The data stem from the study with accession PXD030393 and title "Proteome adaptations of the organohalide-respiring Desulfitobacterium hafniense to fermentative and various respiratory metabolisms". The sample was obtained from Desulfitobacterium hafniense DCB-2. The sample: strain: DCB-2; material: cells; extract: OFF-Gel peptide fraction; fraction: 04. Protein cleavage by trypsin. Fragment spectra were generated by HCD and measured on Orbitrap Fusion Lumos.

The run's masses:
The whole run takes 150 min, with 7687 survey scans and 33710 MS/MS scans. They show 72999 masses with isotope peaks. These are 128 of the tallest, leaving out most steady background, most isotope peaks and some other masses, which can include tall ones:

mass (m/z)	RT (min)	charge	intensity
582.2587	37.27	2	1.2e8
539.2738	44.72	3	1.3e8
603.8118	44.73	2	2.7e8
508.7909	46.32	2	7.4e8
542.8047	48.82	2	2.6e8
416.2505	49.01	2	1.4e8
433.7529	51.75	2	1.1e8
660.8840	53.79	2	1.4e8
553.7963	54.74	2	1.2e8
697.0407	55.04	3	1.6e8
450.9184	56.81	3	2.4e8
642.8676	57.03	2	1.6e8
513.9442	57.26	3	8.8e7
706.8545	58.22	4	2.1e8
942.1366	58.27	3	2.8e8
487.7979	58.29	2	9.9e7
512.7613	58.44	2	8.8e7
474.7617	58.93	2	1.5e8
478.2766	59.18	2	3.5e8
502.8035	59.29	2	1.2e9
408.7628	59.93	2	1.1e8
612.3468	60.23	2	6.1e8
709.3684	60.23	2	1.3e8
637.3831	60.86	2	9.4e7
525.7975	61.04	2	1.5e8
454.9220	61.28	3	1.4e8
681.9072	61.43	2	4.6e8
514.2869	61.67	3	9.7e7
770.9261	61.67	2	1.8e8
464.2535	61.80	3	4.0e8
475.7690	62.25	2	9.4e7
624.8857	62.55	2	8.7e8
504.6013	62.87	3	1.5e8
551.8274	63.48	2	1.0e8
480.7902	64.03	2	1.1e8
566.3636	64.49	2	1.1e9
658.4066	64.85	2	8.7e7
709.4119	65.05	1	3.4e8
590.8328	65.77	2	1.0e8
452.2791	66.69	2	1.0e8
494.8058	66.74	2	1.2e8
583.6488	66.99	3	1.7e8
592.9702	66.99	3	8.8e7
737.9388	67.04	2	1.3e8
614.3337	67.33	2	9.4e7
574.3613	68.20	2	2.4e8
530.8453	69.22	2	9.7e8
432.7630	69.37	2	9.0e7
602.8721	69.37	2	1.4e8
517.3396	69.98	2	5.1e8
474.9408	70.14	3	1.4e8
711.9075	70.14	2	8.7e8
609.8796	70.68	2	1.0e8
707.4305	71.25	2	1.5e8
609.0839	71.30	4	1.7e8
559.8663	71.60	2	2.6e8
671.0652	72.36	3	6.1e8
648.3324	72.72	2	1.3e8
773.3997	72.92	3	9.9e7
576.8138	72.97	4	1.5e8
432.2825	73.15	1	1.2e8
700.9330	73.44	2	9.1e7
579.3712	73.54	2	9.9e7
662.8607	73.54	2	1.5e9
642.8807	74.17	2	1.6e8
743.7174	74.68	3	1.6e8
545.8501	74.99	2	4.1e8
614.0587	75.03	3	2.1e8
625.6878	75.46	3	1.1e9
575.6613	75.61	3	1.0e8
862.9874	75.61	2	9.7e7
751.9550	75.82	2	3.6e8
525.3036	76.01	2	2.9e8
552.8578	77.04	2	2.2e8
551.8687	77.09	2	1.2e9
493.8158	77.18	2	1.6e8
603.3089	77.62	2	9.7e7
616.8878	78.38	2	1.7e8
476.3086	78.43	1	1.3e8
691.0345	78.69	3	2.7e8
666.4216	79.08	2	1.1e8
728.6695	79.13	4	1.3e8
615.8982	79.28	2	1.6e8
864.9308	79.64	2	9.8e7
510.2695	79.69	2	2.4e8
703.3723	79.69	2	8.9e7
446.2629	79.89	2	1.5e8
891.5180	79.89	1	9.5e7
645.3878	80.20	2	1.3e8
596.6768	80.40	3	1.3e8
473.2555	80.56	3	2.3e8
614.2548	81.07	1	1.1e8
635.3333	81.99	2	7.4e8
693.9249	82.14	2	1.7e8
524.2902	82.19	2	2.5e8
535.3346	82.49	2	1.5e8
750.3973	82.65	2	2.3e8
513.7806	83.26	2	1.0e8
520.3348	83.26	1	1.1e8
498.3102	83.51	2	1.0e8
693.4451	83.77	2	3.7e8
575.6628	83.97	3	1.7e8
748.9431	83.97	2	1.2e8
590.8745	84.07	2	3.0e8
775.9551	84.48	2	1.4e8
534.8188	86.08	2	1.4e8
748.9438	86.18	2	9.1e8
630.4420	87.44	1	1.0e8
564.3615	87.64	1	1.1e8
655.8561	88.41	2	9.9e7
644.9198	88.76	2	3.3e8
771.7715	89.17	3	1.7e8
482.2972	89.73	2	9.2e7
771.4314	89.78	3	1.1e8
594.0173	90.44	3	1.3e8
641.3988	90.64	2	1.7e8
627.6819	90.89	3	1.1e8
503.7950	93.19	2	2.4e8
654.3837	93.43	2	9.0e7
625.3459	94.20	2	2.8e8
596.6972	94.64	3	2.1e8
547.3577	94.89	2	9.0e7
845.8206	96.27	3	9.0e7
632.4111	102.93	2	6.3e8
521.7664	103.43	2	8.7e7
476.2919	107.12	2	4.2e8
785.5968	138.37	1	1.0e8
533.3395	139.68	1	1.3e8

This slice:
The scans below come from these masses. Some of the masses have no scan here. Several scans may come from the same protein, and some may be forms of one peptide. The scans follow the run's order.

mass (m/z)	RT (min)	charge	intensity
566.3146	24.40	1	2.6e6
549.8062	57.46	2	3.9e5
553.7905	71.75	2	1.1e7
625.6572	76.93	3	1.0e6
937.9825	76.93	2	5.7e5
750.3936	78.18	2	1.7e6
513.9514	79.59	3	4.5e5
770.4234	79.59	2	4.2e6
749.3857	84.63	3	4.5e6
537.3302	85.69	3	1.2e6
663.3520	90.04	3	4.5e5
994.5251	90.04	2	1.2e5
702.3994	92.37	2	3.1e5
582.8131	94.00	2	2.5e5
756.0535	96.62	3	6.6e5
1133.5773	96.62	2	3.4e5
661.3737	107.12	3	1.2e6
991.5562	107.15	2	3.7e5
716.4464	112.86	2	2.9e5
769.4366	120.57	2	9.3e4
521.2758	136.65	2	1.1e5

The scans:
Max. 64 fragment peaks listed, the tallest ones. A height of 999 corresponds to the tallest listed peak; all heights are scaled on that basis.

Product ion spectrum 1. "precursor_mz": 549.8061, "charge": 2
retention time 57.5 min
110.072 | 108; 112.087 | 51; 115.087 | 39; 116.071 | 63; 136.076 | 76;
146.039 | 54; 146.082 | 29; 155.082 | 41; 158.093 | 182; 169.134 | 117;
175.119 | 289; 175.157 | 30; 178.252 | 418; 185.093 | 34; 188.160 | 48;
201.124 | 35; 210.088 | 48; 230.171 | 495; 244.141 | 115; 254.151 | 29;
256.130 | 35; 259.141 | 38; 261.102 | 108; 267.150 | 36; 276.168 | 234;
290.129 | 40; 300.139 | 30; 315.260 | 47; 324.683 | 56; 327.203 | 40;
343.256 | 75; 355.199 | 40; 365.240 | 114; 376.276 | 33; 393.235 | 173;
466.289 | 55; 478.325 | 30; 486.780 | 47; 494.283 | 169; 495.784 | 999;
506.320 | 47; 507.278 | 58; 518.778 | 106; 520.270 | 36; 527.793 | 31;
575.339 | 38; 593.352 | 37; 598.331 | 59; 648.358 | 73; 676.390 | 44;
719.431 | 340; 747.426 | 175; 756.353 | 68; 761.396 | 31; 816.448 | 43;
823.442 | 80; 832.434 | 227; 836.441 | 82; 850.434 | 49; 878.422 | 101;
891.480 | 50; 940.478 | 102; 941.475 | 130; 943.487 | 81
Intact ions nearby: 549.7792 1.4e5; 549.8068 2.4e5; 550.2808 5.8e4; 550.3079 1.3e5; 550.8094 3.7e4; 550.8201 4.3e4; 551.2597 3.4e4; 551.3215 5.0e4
Rank 1: [TMT6plex]-IYSTETR (prob. 0.95)
Peak labels:
112.087 imm. R-NH3
136.076 imm. Y
158.093 y1-NH3
175.119 y1
230.171 cleaved tag
259.141 y2-NH3
276.168 y2
315.260 a1
343.256 b1
478.325 a2
506.320 b2
575.339 b3-H2O
593.352 b3
676.390 b4-H2O
756.353 y6
823.442 b5

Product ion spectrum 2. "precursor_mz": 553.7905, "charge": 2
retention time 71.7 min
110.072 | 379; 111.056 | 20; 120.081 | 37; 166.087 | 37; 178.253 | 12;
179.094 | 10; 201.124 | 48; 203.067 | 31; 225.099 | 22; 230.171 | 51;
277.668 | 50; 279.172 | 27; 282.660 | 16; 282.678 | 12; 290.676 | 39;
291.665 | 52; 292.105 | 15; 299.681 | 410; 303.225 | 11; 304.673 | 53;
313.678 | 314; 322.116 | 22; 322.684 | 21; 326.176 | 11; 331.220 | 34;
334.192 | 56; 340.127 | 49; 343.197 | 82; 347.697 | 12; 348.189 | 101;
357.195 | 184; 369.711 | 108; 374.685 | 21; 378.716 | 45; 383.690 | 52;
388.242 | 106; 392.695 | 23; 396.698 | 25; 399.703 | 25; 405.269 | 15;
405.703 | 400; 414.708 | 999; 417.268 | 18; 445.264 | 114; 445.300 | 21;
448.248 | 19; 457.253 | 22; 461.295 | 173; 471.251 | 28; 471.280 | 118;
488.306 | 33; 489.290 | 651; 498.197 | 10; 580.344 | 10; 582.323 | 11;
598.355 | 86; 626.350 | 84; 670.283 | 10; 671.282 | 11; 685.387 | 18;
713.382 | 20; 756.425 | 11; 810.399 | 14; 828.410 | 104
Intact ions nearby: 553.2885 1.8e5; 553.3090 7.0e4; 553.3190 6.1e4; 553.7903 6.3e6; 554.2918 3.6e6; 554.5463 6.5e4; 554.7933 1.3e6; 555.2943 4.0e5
Rank 1: [TMT6plex]-TGTHSDLF (prob. 0.99)
Peak labels:
110.072 imm. H
120.081 imm. F
166.087 y1
203.067 internal-SD
225.099 internal-HS
230.171 cleaved tag
279.172 y2
303.225 a1
304.673 b4-H2O++
313.678 b4++
322.116 internal-HSD-H2O
331.220 b1
340.127 internal-HSD
348.189 b5-H2O++
357.195 b5++
388.242 b2
405.703 b6-H2O++
414.708 b6++
461.295 a3
471.251 b7++
471.280 b3-H2O
489.290 b3
598.355 a4
626.350 b4
685.387 a5
713.382 b5
810.399 b6-H2O
828.410 b6

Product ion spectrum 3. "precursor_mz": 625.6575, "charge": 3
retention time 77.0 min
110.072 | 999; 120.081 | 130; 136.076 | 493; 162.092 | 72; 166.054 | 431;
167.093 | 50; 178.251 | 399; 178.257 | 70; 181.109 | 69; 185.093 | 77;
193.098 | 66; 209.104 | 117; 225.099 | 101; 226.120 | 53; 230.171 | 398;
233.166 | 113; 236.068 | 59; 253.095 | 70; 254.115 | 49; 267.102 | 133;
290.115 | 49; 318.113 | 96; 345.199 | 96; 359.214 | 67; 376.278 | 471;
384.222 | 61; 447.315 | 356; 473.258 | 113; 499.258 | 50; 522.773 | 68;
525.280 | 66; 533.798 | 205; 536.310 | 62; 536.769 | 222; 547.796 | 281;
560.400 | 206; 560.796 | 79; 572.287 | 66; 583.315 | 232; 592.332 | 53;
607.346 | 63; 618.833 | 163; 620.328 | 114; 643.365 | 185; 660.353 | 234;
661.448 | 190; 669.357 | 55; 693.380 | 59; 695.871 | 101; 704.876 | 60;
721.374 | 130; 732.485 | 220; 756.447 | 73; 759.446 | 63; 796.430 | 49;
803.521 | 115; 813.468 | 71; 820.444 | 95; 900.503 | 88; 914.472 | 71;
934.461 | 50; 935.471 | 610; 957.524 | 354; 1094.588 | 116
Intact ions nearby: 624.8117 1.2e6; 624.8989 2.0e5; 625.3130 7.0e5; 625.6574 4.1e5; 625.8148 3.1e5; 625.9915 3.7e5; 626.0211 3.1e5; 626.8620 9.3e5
Rank 1: [TMT6plex]-EIGNIGSGHAATALSTM[Oxidation] (prob. 0.99)
Peak labels:
110.072 imm. H
166.054 y1
230.171 cleaved tag
267.102 y2
359.214 b1
547.796 b9++
583.315 b10++
618.833 b11++
643.365 b4
660.353 b12-H2O++
669.357 b12++
695.871 b13-H2O++
704.876 b13++
756.447 b5
813.468 b6
900.503 b7
957.524 b8
1094.588 b9

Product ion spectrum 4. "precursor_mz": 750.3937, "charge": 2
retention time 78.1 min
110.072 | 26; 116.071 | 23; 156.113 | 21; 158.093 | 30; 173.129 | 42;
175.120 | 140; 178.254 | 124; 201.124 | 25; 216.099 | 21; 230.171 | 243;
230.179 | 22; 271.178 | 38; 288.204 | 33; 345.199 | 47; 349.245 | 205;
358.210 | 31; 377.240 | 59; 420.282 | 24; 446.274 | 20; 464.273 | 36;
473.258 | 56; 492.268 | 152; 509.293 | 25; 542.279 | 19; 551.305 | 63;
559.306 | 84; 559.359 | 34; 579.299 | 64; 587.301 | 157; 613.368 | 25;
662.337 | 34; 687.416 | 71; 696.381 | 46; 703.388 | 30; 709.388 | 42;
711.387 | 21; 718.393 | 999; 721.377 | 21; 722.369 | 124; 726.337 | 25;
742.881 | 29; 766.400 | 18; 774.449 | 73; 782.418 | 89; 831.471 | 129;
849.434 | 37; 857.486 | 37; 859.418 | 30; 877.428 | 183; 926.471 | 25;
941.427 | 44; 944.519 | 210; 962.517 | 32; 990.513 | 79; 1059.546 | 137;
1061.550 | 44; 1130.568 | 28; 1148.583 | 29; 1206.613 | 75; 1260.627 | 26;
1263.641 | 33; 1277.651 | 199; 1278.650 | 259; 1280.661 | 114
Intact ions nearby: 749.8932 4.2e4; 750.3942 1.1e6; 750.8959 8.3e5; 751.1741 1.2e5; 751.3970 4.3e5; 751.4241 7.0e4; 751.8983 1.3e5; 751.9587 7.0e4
Rank 1: [TMT6plex]-FDSM[Oxidation]SQIASIR (prob. 0.99)
Peak labels:
158.093 y1-NH3
175.120 y1
230.171 cleaved tag
271.178 y2-NH3
288.204 y2
349.245 a1
358.210 y3-NH3
377.240 b1
446.274 y4
464.273 a2
492.268 b2
551.305 a3
559.359 y5
579.299 b3
662.337 b4-CH4SO
687.416 y6
718.393 precursor-CH4SO++
726.337 b4
774.449 y7
857.486 y8-CH4SO
877.428 b6-CH4SO
941.427 b6
944.519 y9-CH4SO
990.513 y9-H2O
1059.546 y10-CH4SO
1061.550 b8-CH4SO
1148.583 b9-CH4SO

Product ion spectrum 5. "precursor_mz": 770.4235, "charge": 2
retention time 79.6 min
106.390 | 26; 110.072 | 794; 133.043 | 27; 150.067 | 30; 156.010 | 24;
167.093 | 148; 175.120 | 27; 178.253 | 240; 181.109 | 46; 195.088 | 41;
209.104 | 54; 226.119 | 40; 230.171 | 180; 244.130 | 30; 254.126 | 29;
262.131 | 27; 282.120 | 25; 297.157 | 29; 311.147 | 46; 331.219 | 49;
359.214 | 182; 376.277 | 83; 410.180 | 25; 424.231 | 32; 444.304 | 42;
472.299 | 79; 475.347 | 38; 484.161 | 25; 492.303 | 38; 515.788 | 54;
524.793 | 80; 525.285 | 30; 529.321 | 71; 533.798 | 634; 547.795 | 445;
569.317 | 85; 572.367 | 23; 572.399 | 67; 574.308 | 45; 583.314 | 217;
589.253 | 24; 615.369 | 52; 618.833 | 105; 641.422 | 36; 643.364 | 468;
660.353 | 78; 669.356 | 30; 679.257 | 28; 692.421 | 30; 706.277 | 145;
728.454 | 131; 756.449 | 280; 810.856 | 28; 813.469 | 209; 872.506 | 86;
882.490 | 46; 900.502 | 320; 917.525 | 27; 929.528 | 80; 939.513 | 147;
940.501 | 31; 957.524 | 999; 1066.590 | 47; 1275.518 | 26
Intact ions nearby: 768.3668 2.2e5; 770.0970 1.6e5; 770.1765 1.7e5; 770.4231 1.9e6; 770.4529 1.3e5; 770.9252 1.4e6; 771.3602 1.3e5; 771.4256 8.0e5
Compared with scan 3, the neutral mass is about 335.12 Da lighter. The peaks in common include that scan's b4, b5, b6, b7, b8, b9++, b11++ and b12++.
Rank 1: [TMT6plex]-EIGNIGSGHAATAL (prob. 0.99)
Peak labels:
110.072 imm. H
167.093 internal-GH-CO
181.109 internal-HA-CO
195.088 internal-GH
209.104 internal-HA
226.119 internal-AAT-H2O
230.171 cleaved tag
244.130 internal-AAT
282.120 internal-SGH
331.219 a1
359.214 b1
444.304 a2
472.299 b2
529.321 b3
547.795 b9++
574.308 b10-H2O++
615.369 a4
618.833 b11++
643.364 b4
660.353 b12-H2O++
669.356 b12++
728.454 a5
756.449 b5
813.469 b6
872.506 a7
882.490 b7-H2O
900.502 b7
929.528 a8
939.513 b8-H2O
940.501 b8-NH3
957.524 b8

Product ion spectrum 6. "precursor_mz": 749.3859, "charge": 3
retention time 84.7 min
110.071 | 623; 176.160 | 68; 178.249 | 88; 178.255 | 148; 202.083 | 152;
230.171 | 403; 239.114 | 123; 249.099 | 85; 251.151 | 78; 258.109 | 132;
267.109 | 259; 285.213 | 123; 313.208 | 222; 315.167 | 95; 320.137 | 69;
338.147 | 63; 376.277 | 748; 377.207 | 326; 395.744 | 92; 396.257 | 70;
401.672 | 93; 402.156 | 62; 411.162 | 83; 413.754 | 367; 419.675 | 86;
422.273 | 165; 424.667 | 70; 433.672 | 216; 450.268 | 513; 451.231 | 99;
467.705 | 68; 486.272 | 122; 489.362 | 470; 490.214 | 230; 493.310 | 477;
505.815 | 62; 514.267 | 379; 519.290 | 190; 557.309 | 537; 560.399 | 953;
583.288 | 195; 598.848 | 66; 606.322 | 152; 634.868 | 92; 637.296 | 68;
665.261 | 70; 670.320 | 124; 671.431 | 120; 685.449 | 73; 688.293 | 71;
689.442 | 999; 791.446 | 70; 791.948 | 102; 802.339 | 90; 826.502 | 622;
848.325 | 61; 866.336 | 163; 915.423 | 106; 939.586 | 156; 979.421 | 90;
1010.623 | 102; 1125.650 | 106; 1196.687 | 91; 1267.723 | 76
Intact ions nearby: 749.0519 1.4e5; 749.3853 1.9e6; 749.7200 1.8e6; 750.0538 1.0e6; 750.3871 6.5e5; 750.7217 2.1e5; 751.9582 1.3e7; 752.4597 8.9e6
Rank 1: [TMT6plex]-M[Oxidation]HC[Trioxidation]SNLAADALHEAIK[TMT6plex] (prob. 0.90)
Peak labels:
110.071 imm. H
202.083 internal-SN
230.171 cleaved tag
239.114 internal-HE-CO
249.099 internal-HE-H2O
251.151 internal-LH
258.109 internal-AAD
267.109 internal-HE
315.167 internal-SNL
320.137 internal-HEA-H2O
338.147 internal-HEA
376.277 y1
377.207 b1
413.754 y5++
424.667 b5-H2O++
433.672 b5++
450.268 b2-CH4SO
451.231 internal-ALHE
486.272 a2
489.362 y2
490.214 b6++
505.815 y7++
514.267 b2
560.399 y3
598.848 y9++
665.261 b3
671.431 y4-H2O
688.293 b4-CH4SO
689.442 y4
791.446 y13++
791.948 y13++ 13C
802.339 b5-CH4SO
826.502 y5
848.325 b5-H2O
866.336 b5
915.423 b6-CH4SO
939.586 y6
979.421 b6
1010.623 y7
1125.650 y8
1196.687 y9
1267.723 y10

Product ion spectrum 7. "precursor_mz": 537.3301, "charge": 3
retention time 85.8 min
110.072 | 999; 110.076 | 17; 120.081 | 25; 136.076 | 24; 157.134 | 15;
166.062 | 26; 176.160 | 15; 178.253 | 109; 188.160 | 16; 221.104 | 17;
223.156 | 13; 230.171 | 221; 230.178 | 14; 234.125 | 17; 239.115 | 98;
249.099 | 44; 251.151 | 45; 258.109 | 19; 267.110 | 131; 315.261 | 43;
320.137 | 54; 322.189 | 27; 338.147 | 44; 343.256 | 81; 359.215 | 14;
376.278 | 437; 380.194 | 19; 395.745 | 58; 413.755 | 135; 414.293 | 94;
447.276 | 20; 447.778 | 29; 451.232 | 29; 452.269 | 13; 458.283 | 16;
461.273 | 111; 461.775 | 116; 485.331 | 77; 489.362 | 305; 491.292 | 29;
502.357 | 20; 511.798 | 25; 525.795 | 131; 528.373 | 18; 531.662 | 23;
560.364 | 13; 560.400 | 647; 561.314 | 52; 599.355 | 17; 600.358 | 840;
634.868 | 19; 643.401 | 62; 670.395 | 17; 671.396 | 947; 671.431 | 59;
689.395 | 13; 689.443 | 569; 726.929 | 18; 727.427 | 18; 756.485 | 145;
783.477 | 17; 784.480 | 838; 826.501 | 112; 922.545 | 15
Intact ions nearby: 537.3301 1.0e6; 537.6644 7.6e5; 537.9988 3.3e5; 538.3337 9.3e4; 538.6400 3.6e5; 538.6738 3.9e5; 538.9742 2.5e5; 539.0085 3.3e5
Against scan 6, this peptide measures about 636.17 Da lighter. The peaks in common include that scan's y1, y2, y3, y4, y5 and y5++. Moved by the same mass: that scan's b6 to 343.256 (b1 here).
Rank 1: [TMT6plex]-LAADALHEAIK[TMT6plex] (prob. 0.99)
Peak labels:
110.072 imm. H
223.156 internal-LH-CO
230.171 cleaved tag
239.115 internal-HE-CO
249.099 internal-HE-H2O
251.151 internal-LH
258.109 internal-AAD
267.110 internal-HE
315.261 a1
320.137 internal-HEA-H2O
322.189 internal-ALH
338.147 internal-HEA
343.256 b1
376.278 y1
380.194 internal-LHE
413.755 y5++
414.293 b2
451.232 internal-ALHE
452.269 b7-H2O++
461.273 b7++
461.775 b7++ 13C
485.331 b3
489.362 y2
525.795 b8++
560.400 y3
561.314 b9++
600.358 b4
643.401 a5
671.396 b5
671.431 y4-H2O
689.443 y4
756.485 a6
784.480 b6
826.501 y5

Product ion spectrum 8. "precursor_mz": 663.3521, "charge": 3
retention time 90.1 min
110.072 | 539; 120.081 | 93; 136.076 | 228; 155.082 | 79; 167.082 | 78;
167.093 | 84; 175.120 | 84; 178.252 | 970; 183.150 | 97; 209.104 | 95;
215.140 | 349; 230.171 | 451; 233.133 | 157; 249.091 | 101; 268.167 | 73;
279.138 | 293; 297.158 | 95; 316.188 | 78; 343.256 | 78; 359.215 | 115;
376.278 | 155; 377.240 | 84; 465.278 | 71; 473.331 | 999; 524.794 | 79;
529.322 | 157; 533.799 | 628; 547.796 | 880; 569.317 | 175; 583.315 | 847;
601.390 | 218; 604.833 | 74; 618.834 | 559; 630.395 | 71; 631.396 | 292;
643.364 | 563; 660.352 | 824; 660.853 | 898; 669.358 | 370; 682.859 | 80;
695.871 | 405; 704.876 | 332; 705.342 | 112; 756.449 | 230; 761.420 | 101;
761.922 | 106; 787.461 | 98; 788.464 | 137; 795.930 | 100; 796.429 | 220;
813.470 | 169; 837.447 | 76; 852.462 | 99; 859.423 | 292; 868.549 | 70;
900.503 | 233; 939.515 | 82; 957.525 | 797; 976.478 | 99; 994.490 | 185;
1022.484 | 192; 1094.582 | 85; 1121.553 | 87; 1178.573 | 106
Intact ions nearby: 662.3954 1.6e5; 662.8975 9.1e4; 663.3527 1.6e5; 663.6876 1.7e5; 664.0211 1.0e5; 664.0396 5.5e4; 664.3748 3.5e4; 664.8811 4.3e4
Compared with scan 3, the neutral mass is about 113.08 Da heavier. Recurring here: scan 3's b7, b8, b9, b9++, b10++, b11++, b12++ and b13++. Moved by the same mass: scan 3's y1 to 279.138 (y2 here).
Rank 1: [TMT6plex]-EIGNIGSGHAATALSTM[Oxidation]L (prob. 0.99)
Peak labels:
110.072 imm. H
209.104 internal-HA
215.140 y2-CH4SO
230.171 cleaved tag
249.091 internal-TM[Oxidation]
279.138 y2
316.188 y3-CH4SO
359.215 b1
529.322 b3
547.796 b9++
583.315 b10++
618.834 b11++
643.364 b4
660.352 b12-H2O++
660.853 b12-H2O++ 13C
669.358 b12++
695.871 b13-H2O++
704.876 b13++
756.449 b5
761.420 b14++
761.922 b14++ 13C
795.930 b15-H2O++
813.470 b6
900.503 b7
939.515 b8-H2O
957.525 b8
1094.582 b9

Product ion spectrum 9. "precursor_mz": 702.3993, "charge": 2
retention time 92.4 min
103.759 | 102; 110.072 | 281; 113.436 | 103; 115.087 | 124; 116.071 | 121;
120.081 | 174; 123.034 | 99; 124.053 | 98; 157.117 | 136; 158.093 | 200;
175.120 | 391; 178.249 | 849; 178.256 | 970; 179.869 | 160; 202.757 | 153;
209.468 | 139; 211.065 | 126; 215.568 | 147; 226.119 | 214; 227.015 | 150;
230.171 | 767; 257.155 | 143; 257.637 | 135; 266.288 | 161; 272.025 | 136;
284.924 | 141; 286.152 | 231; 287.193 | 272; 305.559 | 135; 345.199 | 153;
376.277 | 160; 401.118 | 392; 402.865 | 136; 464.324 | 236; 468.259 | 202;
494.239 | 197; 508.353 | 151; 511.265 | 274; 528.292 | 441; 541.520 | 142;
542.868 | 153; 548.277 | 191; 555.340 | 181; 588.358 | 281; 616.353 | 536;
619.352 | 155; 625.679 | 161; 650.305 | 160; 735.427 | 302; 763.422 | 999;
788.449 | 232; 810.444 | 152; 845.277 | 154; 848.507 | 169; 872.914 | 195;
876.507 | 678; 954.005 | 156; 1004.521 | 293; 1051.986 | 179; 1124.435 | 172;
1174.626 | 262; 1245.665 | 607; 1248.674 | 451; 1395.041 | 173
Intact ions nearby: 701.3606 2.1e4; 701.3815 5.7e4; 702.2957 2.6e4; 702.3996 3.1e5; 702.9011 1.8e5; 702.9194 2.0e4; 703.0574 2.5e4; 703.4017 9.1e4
Rank 1: [TMT6plex]-GLSEFIPQAGR (prob. 0.99)
Peak labels:
120.081 imm. F
158.093 y1-NH3
175.120 y1
230.171 cleaved tag
286.152 y3-NH3
287.193 b1
511.265 y5-NH3
528.292 y5
588.358 a4
616.353 b4
735.427 a5
763.422 b5
788.449 y7
848.507 a6
876.507 b6
1004.521 y9

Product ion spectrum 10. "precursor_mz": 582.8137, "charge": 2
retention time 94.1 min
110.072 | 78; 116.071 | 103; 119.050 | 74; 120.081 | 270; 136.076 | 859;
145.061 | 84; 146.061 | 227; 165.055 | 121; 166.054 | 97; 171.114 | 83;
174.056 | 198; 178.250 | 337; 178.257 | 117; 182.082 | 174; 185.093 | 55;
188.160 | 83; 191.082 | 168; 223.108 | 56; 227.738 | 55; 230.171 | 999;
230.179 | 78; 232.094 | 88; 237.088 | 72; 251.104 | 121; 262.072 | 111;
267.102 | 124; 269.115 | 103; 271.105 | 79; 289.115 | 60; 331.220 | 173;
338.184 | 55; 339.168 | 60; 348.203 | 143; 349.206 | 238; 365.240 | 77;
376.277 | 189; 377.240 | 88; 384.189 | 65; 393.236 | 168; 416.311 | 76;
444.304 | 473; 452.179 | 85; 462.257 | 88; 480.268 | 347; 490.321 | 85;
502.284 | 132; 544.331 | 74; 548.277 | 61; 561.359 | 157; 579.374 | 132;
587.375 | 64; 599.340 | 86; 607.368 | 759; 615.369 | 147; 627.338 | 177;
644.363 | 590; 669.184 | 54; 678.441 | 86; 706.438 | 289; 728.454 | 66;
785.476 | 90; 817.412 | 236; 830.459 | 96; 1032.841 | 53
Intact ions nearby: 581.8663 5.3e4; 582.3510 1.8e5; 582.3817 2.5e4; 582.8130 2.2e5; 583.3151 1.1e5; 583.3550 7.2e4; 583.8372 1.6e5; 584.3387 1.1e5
Rank 1: [TMT6plex]-TIYVYNY (prob. 0.85); none of these (prob. 0.15)
Peak labels:
136.076 imm. Y
182.082 y1
230.171 cleaved tag
331.220 b1
416.311 a2
444.304 b2
579.374 a3
607.368 b3
678.441 a4
706.438 b4

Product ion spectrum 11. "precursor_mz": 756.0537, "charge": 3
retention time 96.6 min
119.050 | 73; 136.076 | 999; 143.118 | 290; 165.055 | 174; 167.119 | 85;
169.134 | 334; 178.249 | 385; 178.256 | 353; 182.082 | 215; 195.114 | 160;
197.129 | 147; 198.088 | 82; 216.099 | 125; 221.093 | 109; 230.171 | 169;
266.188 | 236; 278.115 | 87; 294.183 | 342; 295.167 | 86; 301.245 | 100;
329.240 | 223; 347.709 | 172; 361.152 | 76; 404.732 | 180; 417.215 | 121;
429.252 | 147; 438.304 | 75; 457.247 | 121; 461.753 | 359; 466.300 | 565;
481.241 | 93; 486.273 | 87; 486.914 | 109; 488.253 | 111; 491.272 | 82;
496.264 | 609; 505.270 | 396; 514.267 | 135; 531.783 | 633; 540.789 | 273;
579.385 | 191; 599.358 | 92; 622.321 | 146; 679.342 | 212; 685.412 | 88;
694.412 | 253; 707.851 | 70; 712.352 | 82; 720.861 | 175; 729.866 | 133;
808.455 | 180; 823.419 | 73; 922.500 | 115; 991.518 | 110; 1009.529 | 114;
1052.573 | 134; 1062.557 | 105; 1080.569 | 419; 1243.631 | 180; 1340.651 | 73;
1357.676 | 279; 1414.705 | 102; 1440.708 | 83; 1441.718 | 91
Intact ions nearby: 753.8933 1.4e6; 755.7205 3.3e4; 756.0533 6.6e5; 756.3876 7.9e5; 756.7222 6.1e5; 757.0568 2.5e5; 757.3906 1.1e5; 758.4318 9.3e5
Rank 1: [TMT6plex]-VHLDNNSAYNTPPVYGIY (prob. 0.99)
Peak labels:
136.076 imm. Y
167.119 internal-PP-CO
169.134 internal-PV-CO
182.082 y1
195.114 internal-PP
197.129 internal-PV
198.088 internal-NT-H2O
216.099 internal-NT
221.093 internal-YG
230.171 cleaved tag
278.115 internal-YN
294.183 internal-PPV
295.167 y2
301.245 a1
329.240 b1
347.709 b4++
404.732 b5++
417.215 internal-PVYG
438.304 a2
457.247 internal-PPVY
461.753 b6++
466.300 b2
496.264 b7-H2O++
505.270 b7++
514.267 internal-PPVYG
531.783 b8-H2O++
540.789 b8++
579.385 b3
622.321 b9++
679.342 b10++
694.412 b4
720.861 b11-H2O++
729.866 b11++
808.455 b5
922.500 b6
991.518 b7-H2O
1009.529 b7
1052.573 a8
1062.557 b8-H2O
1080.569 b8
1243.631 b9
1340.651 b10-NH3
1357.676 b10
1440.708 b11-H2O
1441.718 b11-H2O 13C

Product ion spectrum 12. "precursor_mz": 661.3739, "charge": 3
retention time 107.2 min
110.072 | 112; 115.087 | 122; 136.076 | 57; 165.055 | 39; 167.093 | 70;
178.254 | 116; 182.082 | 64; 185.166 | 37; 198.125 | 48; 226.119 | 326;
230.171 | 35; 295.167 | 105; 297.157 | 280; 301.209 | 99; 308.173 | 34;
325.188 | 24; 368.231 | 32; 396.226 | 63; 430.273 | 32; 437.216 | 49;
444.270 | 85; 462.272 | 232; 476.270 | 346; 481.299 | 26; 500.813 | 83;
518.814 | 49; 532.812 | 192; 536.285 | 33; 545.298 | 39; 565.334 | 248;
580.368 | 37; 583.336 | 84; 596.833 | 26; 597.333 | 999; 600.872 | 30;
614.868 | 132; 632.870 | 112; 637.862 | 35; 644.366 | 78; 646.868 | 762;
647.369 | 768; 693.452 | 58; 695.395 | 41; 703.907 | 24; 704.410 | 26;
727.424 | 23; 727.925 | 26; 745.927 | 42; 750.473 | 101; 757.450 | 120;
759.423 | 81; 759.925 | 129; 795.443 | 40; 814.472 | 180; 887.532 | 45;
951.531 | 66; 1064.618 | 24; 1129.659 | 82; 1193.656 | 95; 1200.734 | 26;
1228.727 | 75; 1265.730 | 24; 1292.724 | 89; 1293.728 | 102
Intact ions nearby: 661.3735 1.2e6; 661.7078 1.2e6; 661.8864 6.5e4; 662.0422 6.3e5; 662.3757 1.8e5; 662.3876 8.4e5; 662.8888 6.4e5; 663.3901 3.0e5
Rank 1: [TMT6plex]-APM[Oxidation]VIGHLEVPQAVIY (prob. 0.95)
Peak labels:
110.072 imm. H
136.076 imm. Y
182.082 y1
198.125 internal-PQ-CO
226.119 internal-PQ
230.171 cleaved tag
295.167 y2
297.157 internal-PQA
301.209 b1
308.173 internal-IGH
325.188 internal-VPQ
396.226 internal-VPQA
437.216 internal-GHLE
476.270 b7++
481.299 b3-CH4SO
532.812 b8++
545.298 b3
580.368 b4-CH4SO
597.333 b9++
637.862 b10-H2O++
644.366 b4
646.868 b10++
647.369 b10++ 13C
693.452 b5-CH4SO
695.395 b11++
750.473 b6-CH4SO
757.450 b5
759.423 b12++
759.925 b12++ 13C
814.472 b6
887.532 b7-CH4SO
951.531 b7
1064.618 b8
1129.659 b9-CH4SO
1193.656 b9
1228.727 b10-CH4SO
1292.724 b10
1293.728 b10 13C

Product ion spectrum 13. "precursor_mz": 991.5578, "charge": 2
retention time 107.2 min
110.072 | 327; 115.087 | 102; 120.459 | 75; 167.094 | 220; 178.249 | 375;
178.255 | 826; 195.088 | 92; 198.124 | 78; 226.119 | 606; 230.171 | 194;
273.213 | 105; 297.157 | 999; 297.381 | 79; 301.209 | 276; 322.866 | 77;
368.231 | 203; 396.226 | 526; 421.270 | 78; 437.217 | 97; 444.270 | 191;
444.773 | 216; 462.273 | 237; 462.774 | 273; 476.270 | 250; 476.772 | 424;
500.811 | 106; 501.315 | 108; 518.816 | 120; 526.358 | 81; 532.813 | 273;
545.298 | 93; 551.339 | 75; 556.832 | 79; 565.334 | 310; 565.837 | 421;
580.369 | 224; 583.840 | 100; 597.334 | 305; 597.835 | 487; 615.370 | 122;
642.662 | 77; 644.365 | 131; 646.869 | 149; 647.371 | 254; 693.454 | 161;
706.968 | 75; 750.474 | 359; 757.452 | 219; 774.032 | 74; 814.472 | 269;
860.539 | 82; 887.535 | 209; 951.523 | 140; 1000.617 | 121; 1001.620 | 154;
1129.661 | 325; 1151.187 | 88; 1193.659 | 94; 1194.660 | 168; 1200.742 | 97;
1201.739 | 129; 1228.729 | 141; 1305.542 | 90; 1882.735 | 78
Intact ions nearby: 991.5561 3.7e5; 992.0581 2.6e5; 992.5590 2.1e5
The same neutral mass as scan 12, at another charge and at about the same time. Shared peaks include that scan's b3, b4, b5, b6, b8++, b9, b9++ and b10++.
Rank 1: [TMT6plex]-APM[Oxidation]VIGHLEVPQAVIY (prob. 0.95)
Peak labels:
110.072 imm. H
230.171 cleaved tag
273.213 a1
301.209 b1
532.813 b8++
545.298 b3
580.369 b4-CH4SO
597.334 b9++
644.365 b4
646.869 b10++
693.454 b5-CH4SO
750.474 b6-CH4SO
757.452 b5
814.472 b6
887.535 b7-CH4SO
1000.617 b8-CH4SO
1129.661 b9-CH4SO
1193.659 b9
1228.729 b10-CH4SO

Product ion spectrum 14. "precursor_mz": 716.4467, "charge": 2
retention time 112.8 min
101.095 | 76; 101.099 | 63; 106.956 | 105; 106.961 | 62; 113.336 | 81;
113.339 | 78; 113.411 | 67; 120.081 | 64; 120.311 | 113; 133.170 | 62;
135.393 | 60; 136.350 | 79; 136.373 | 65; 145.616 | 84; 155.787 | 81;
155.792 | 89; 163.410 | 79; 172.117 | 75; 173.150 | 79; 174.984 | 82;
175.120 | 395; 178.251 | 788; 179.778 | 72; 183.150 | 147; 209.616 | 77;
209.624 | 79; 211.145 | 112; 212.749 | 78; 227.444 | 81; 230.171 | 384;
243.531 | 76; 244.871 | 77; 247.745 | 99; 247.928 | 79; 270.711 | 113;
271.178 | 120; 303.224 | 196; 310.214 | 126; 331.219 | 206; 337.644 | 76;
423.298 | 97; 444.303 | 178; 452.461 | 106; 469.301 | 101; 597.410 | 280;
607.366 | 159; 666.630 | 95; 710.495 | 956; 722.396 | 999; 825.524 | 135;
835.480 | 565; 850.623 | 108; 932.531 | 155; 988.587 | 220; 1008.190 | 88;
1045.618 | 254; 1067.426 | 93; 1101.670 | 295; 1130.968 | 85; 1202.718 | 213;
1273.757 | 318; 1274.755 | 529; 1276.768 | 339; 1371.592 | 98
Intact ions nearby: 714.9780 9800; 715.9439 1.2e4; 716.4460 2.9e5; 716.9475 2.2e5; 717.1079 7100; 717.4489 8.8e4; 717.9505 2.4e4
Rank 1: [TMT6plex]-TLYDLPIVLR (prob. 0.99)
Peak labels:
175.120 y1
183.150 internal-LP-CO
211.145 internal-LP
230.171 cleaved tag
271.178 y2-NH3
303.224 a1
310.214 internal-PIV
331.219 b1
423.298 internal-LPIV
444.303 b2
597.410 y5
607.366 b3
710.495 y6
722.396 b4
825.524 y7
835.480 b5
932.531 b6
988.587 y8
1045.618 b7
1101.670 y9

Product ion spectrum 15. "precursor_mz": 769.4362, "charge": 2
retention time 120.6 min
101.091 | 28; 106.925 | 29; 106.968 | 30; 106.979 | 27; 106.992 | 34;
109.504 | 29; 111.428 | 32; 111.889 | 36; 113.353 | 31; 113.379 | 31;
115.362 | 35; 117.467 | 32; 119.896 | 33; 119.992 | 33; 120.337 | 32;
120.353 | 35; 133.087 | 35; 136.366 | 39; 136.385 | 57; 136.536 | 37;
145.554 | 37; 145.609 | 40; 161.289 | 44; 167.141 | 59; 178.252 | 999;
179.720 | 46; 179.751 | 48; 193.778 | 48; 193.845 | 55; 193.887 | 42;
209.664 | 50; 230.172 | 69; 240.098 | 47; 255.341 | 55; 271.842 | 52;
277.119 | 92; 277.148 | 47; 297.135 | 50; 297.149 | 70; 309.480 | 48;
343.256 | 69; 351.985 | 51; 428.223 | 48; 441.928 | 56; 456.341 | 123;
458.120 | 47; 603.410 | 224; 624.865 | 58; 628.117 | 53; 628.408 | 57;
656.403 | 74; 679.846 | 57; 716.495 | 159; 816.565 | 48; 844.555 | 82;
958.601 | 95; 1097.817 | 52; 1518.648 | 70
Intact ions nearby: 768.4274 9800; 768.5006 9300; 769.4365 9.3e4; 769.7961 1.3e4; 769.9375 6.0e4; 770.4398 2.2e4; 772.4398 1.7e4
Rank 1: [TMT6plex]-ILFLQGGASQQF (prob. 0.99)
Peak labels:
230.172 cleaved tag
277.119 y2-NH3
343.256 b1
456.341 b2
603.410 b3
716.495 b4
816.565 a5
844.555 b5
958.601 b7

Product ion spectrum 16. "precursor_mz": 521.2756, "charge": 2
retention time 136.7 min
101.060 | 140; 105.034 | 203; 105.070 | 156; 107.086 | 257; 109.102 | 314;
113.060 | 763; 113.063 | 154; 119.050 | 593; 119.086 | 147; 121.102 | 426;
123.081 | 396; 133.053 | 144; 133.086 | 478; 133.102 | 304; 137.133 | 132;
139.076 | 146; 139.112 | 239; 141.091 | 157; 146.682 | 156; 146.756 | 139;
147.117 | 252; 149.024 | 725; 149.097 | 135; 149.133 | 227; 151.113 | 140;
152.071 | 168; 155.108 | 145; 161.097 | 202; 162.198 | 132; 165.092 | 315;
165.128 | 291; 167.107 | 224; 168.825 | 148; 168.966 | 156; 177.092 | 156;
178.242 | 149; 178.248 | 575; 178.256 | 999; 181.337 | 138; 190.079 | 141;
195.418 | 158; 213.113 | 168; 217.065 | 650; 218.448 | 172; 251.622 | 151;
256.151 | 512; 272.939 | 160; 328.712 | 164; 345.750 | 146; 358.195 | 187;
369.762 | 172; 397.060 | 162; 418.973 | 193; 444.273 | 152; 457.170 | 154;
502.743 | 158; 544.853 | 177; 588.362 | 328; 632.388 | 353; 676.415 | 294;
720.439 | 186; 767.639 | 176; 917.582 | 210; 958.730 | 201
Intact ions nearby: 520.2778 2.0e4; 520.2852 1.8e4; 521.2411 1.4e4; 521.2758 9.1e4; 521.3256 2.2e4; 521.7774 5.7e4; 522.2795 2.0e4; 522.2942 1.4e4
Rank 1: no peptide assigned

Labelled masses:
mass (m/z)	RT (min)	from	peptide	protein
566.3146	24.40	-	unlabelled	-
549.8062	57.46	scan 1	[TMT6plex]-IYSTETR	murT
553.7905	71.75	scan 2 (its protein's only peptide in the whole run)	[TMT6plex]-TGTHSDLF	Addiction module toxin, RelE/StbE family (B8FQD0) (rests on one peptide)
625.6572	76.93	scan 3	[TMT6plex]-EIGNIGSGHAATALSTM[Oxidation]	CheC, inhibitor of MCP methylation (B8FTP7)
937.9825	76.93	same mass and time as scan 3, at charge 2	[TMT6plex]-EIGNIGSGHAATALSTM[Oxidation]	CheC, inhibitor of MCP methylation (B8FTP7)
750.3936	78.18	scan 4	[TMT6plex]-FDSM[Oxidation]SQIASIR	Oligoendopeptidase, M3 family (B8FYP3)
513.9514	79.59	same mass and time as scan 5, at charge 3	[TMT6plex]-EIGNIGSGHAATAL	CheC, inhibitor of MCP methylation (B8FTP7)
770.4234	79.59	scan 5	[TMT6plex]-EIGNIGSGHAATAL	CheC, inhibitor of MCP methylation (B8FTP7)
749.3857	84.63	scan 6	[TMT6plex]-M[Oxidation]HC[Trioxidation]SNLAADALHEAIK[TMT6plex]	FeS cluster assembly scaffold protein NifU (B8FQR0)
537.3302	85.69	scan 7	[TMT6plex]-LAADALHEAIK[TMT6plex]	FeS cluster assembly scaffold protein NifU (B8FQR0)
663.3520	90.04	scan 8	[TMT6plex]-EIGNIGSGHAATALSTM[Oxidation]L	CheC, inhibitor of MCP methylation (B8FTP7)
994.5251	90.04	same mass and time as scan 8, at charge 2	[TMT6plex]-EIGNIGSGHAATALSTM[Oxidation]L	CheC, inhibitor of MCP methylation (B8FTP7)
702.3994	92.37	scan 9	[TMT6plex]-GLSEFIPQAGR	murT
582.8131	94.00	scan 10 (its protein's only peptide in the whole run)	[TMT6plex]-TIYVYNY	Putative amidase domain-containing protein (B8FUB8) (rests on one peptide)
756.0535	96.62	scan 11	[TMT6plex]-VHLDNNSAYNTPPVYGIY	serC
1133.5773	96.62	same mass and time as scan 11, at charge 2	[TMT6plex]-VHLDNNSAYNTPPVYGIY	serC
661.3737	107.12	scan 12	[TMT6plex]-APM[Oxidation]VIGHLEVPQAVIY	CheC, inhibitor of MCP methylation (B8FTP7)
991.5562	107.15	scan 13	[TMT6plex]-APM[Oxidation]VIGHLEVPQAVIY	CheC, inhibitor of MCP methylation (B8FTP7)
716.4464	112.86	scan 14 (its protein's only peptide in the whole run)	[TMT6plex]-TLYDLPIVLR	YbbR family protein (B8FX10) (rests on one peptide)
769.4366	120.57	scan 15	[TMT6plex]-ILFLQGGASQQF	serC
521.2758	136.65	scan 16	unlabelled	-

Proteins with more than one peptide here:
- Scans 1 and 9: 2 peptides of Lipid II isoglutaminyl synthase (glutamine-hydrolyzing) subunit MurT (murT, B8G283). These scans cover residues 210-216 and 308-318 of its 476 residues.
- Scans 3, 5, 8, 12 and 13: 4 peptides of CheC, inhibitor of MCP methylation (Dhaf_4130, B8FTP7). These scans cover residues 13-30 and 49-64 of its 198 residues.
- Scans 6 and 7: 2 peptides of FeS cluster assembly scaffold protein NifU (Dhaf_3580, B8FQR0). These scans cover residues 100-115 of its 124 residues.
- Scans 11 and 15: 2 peptides of Phosphoserine aminotransferase (serC, B8FWT2). These scans cover residues 69-80 and 228-245 of its 362 residues.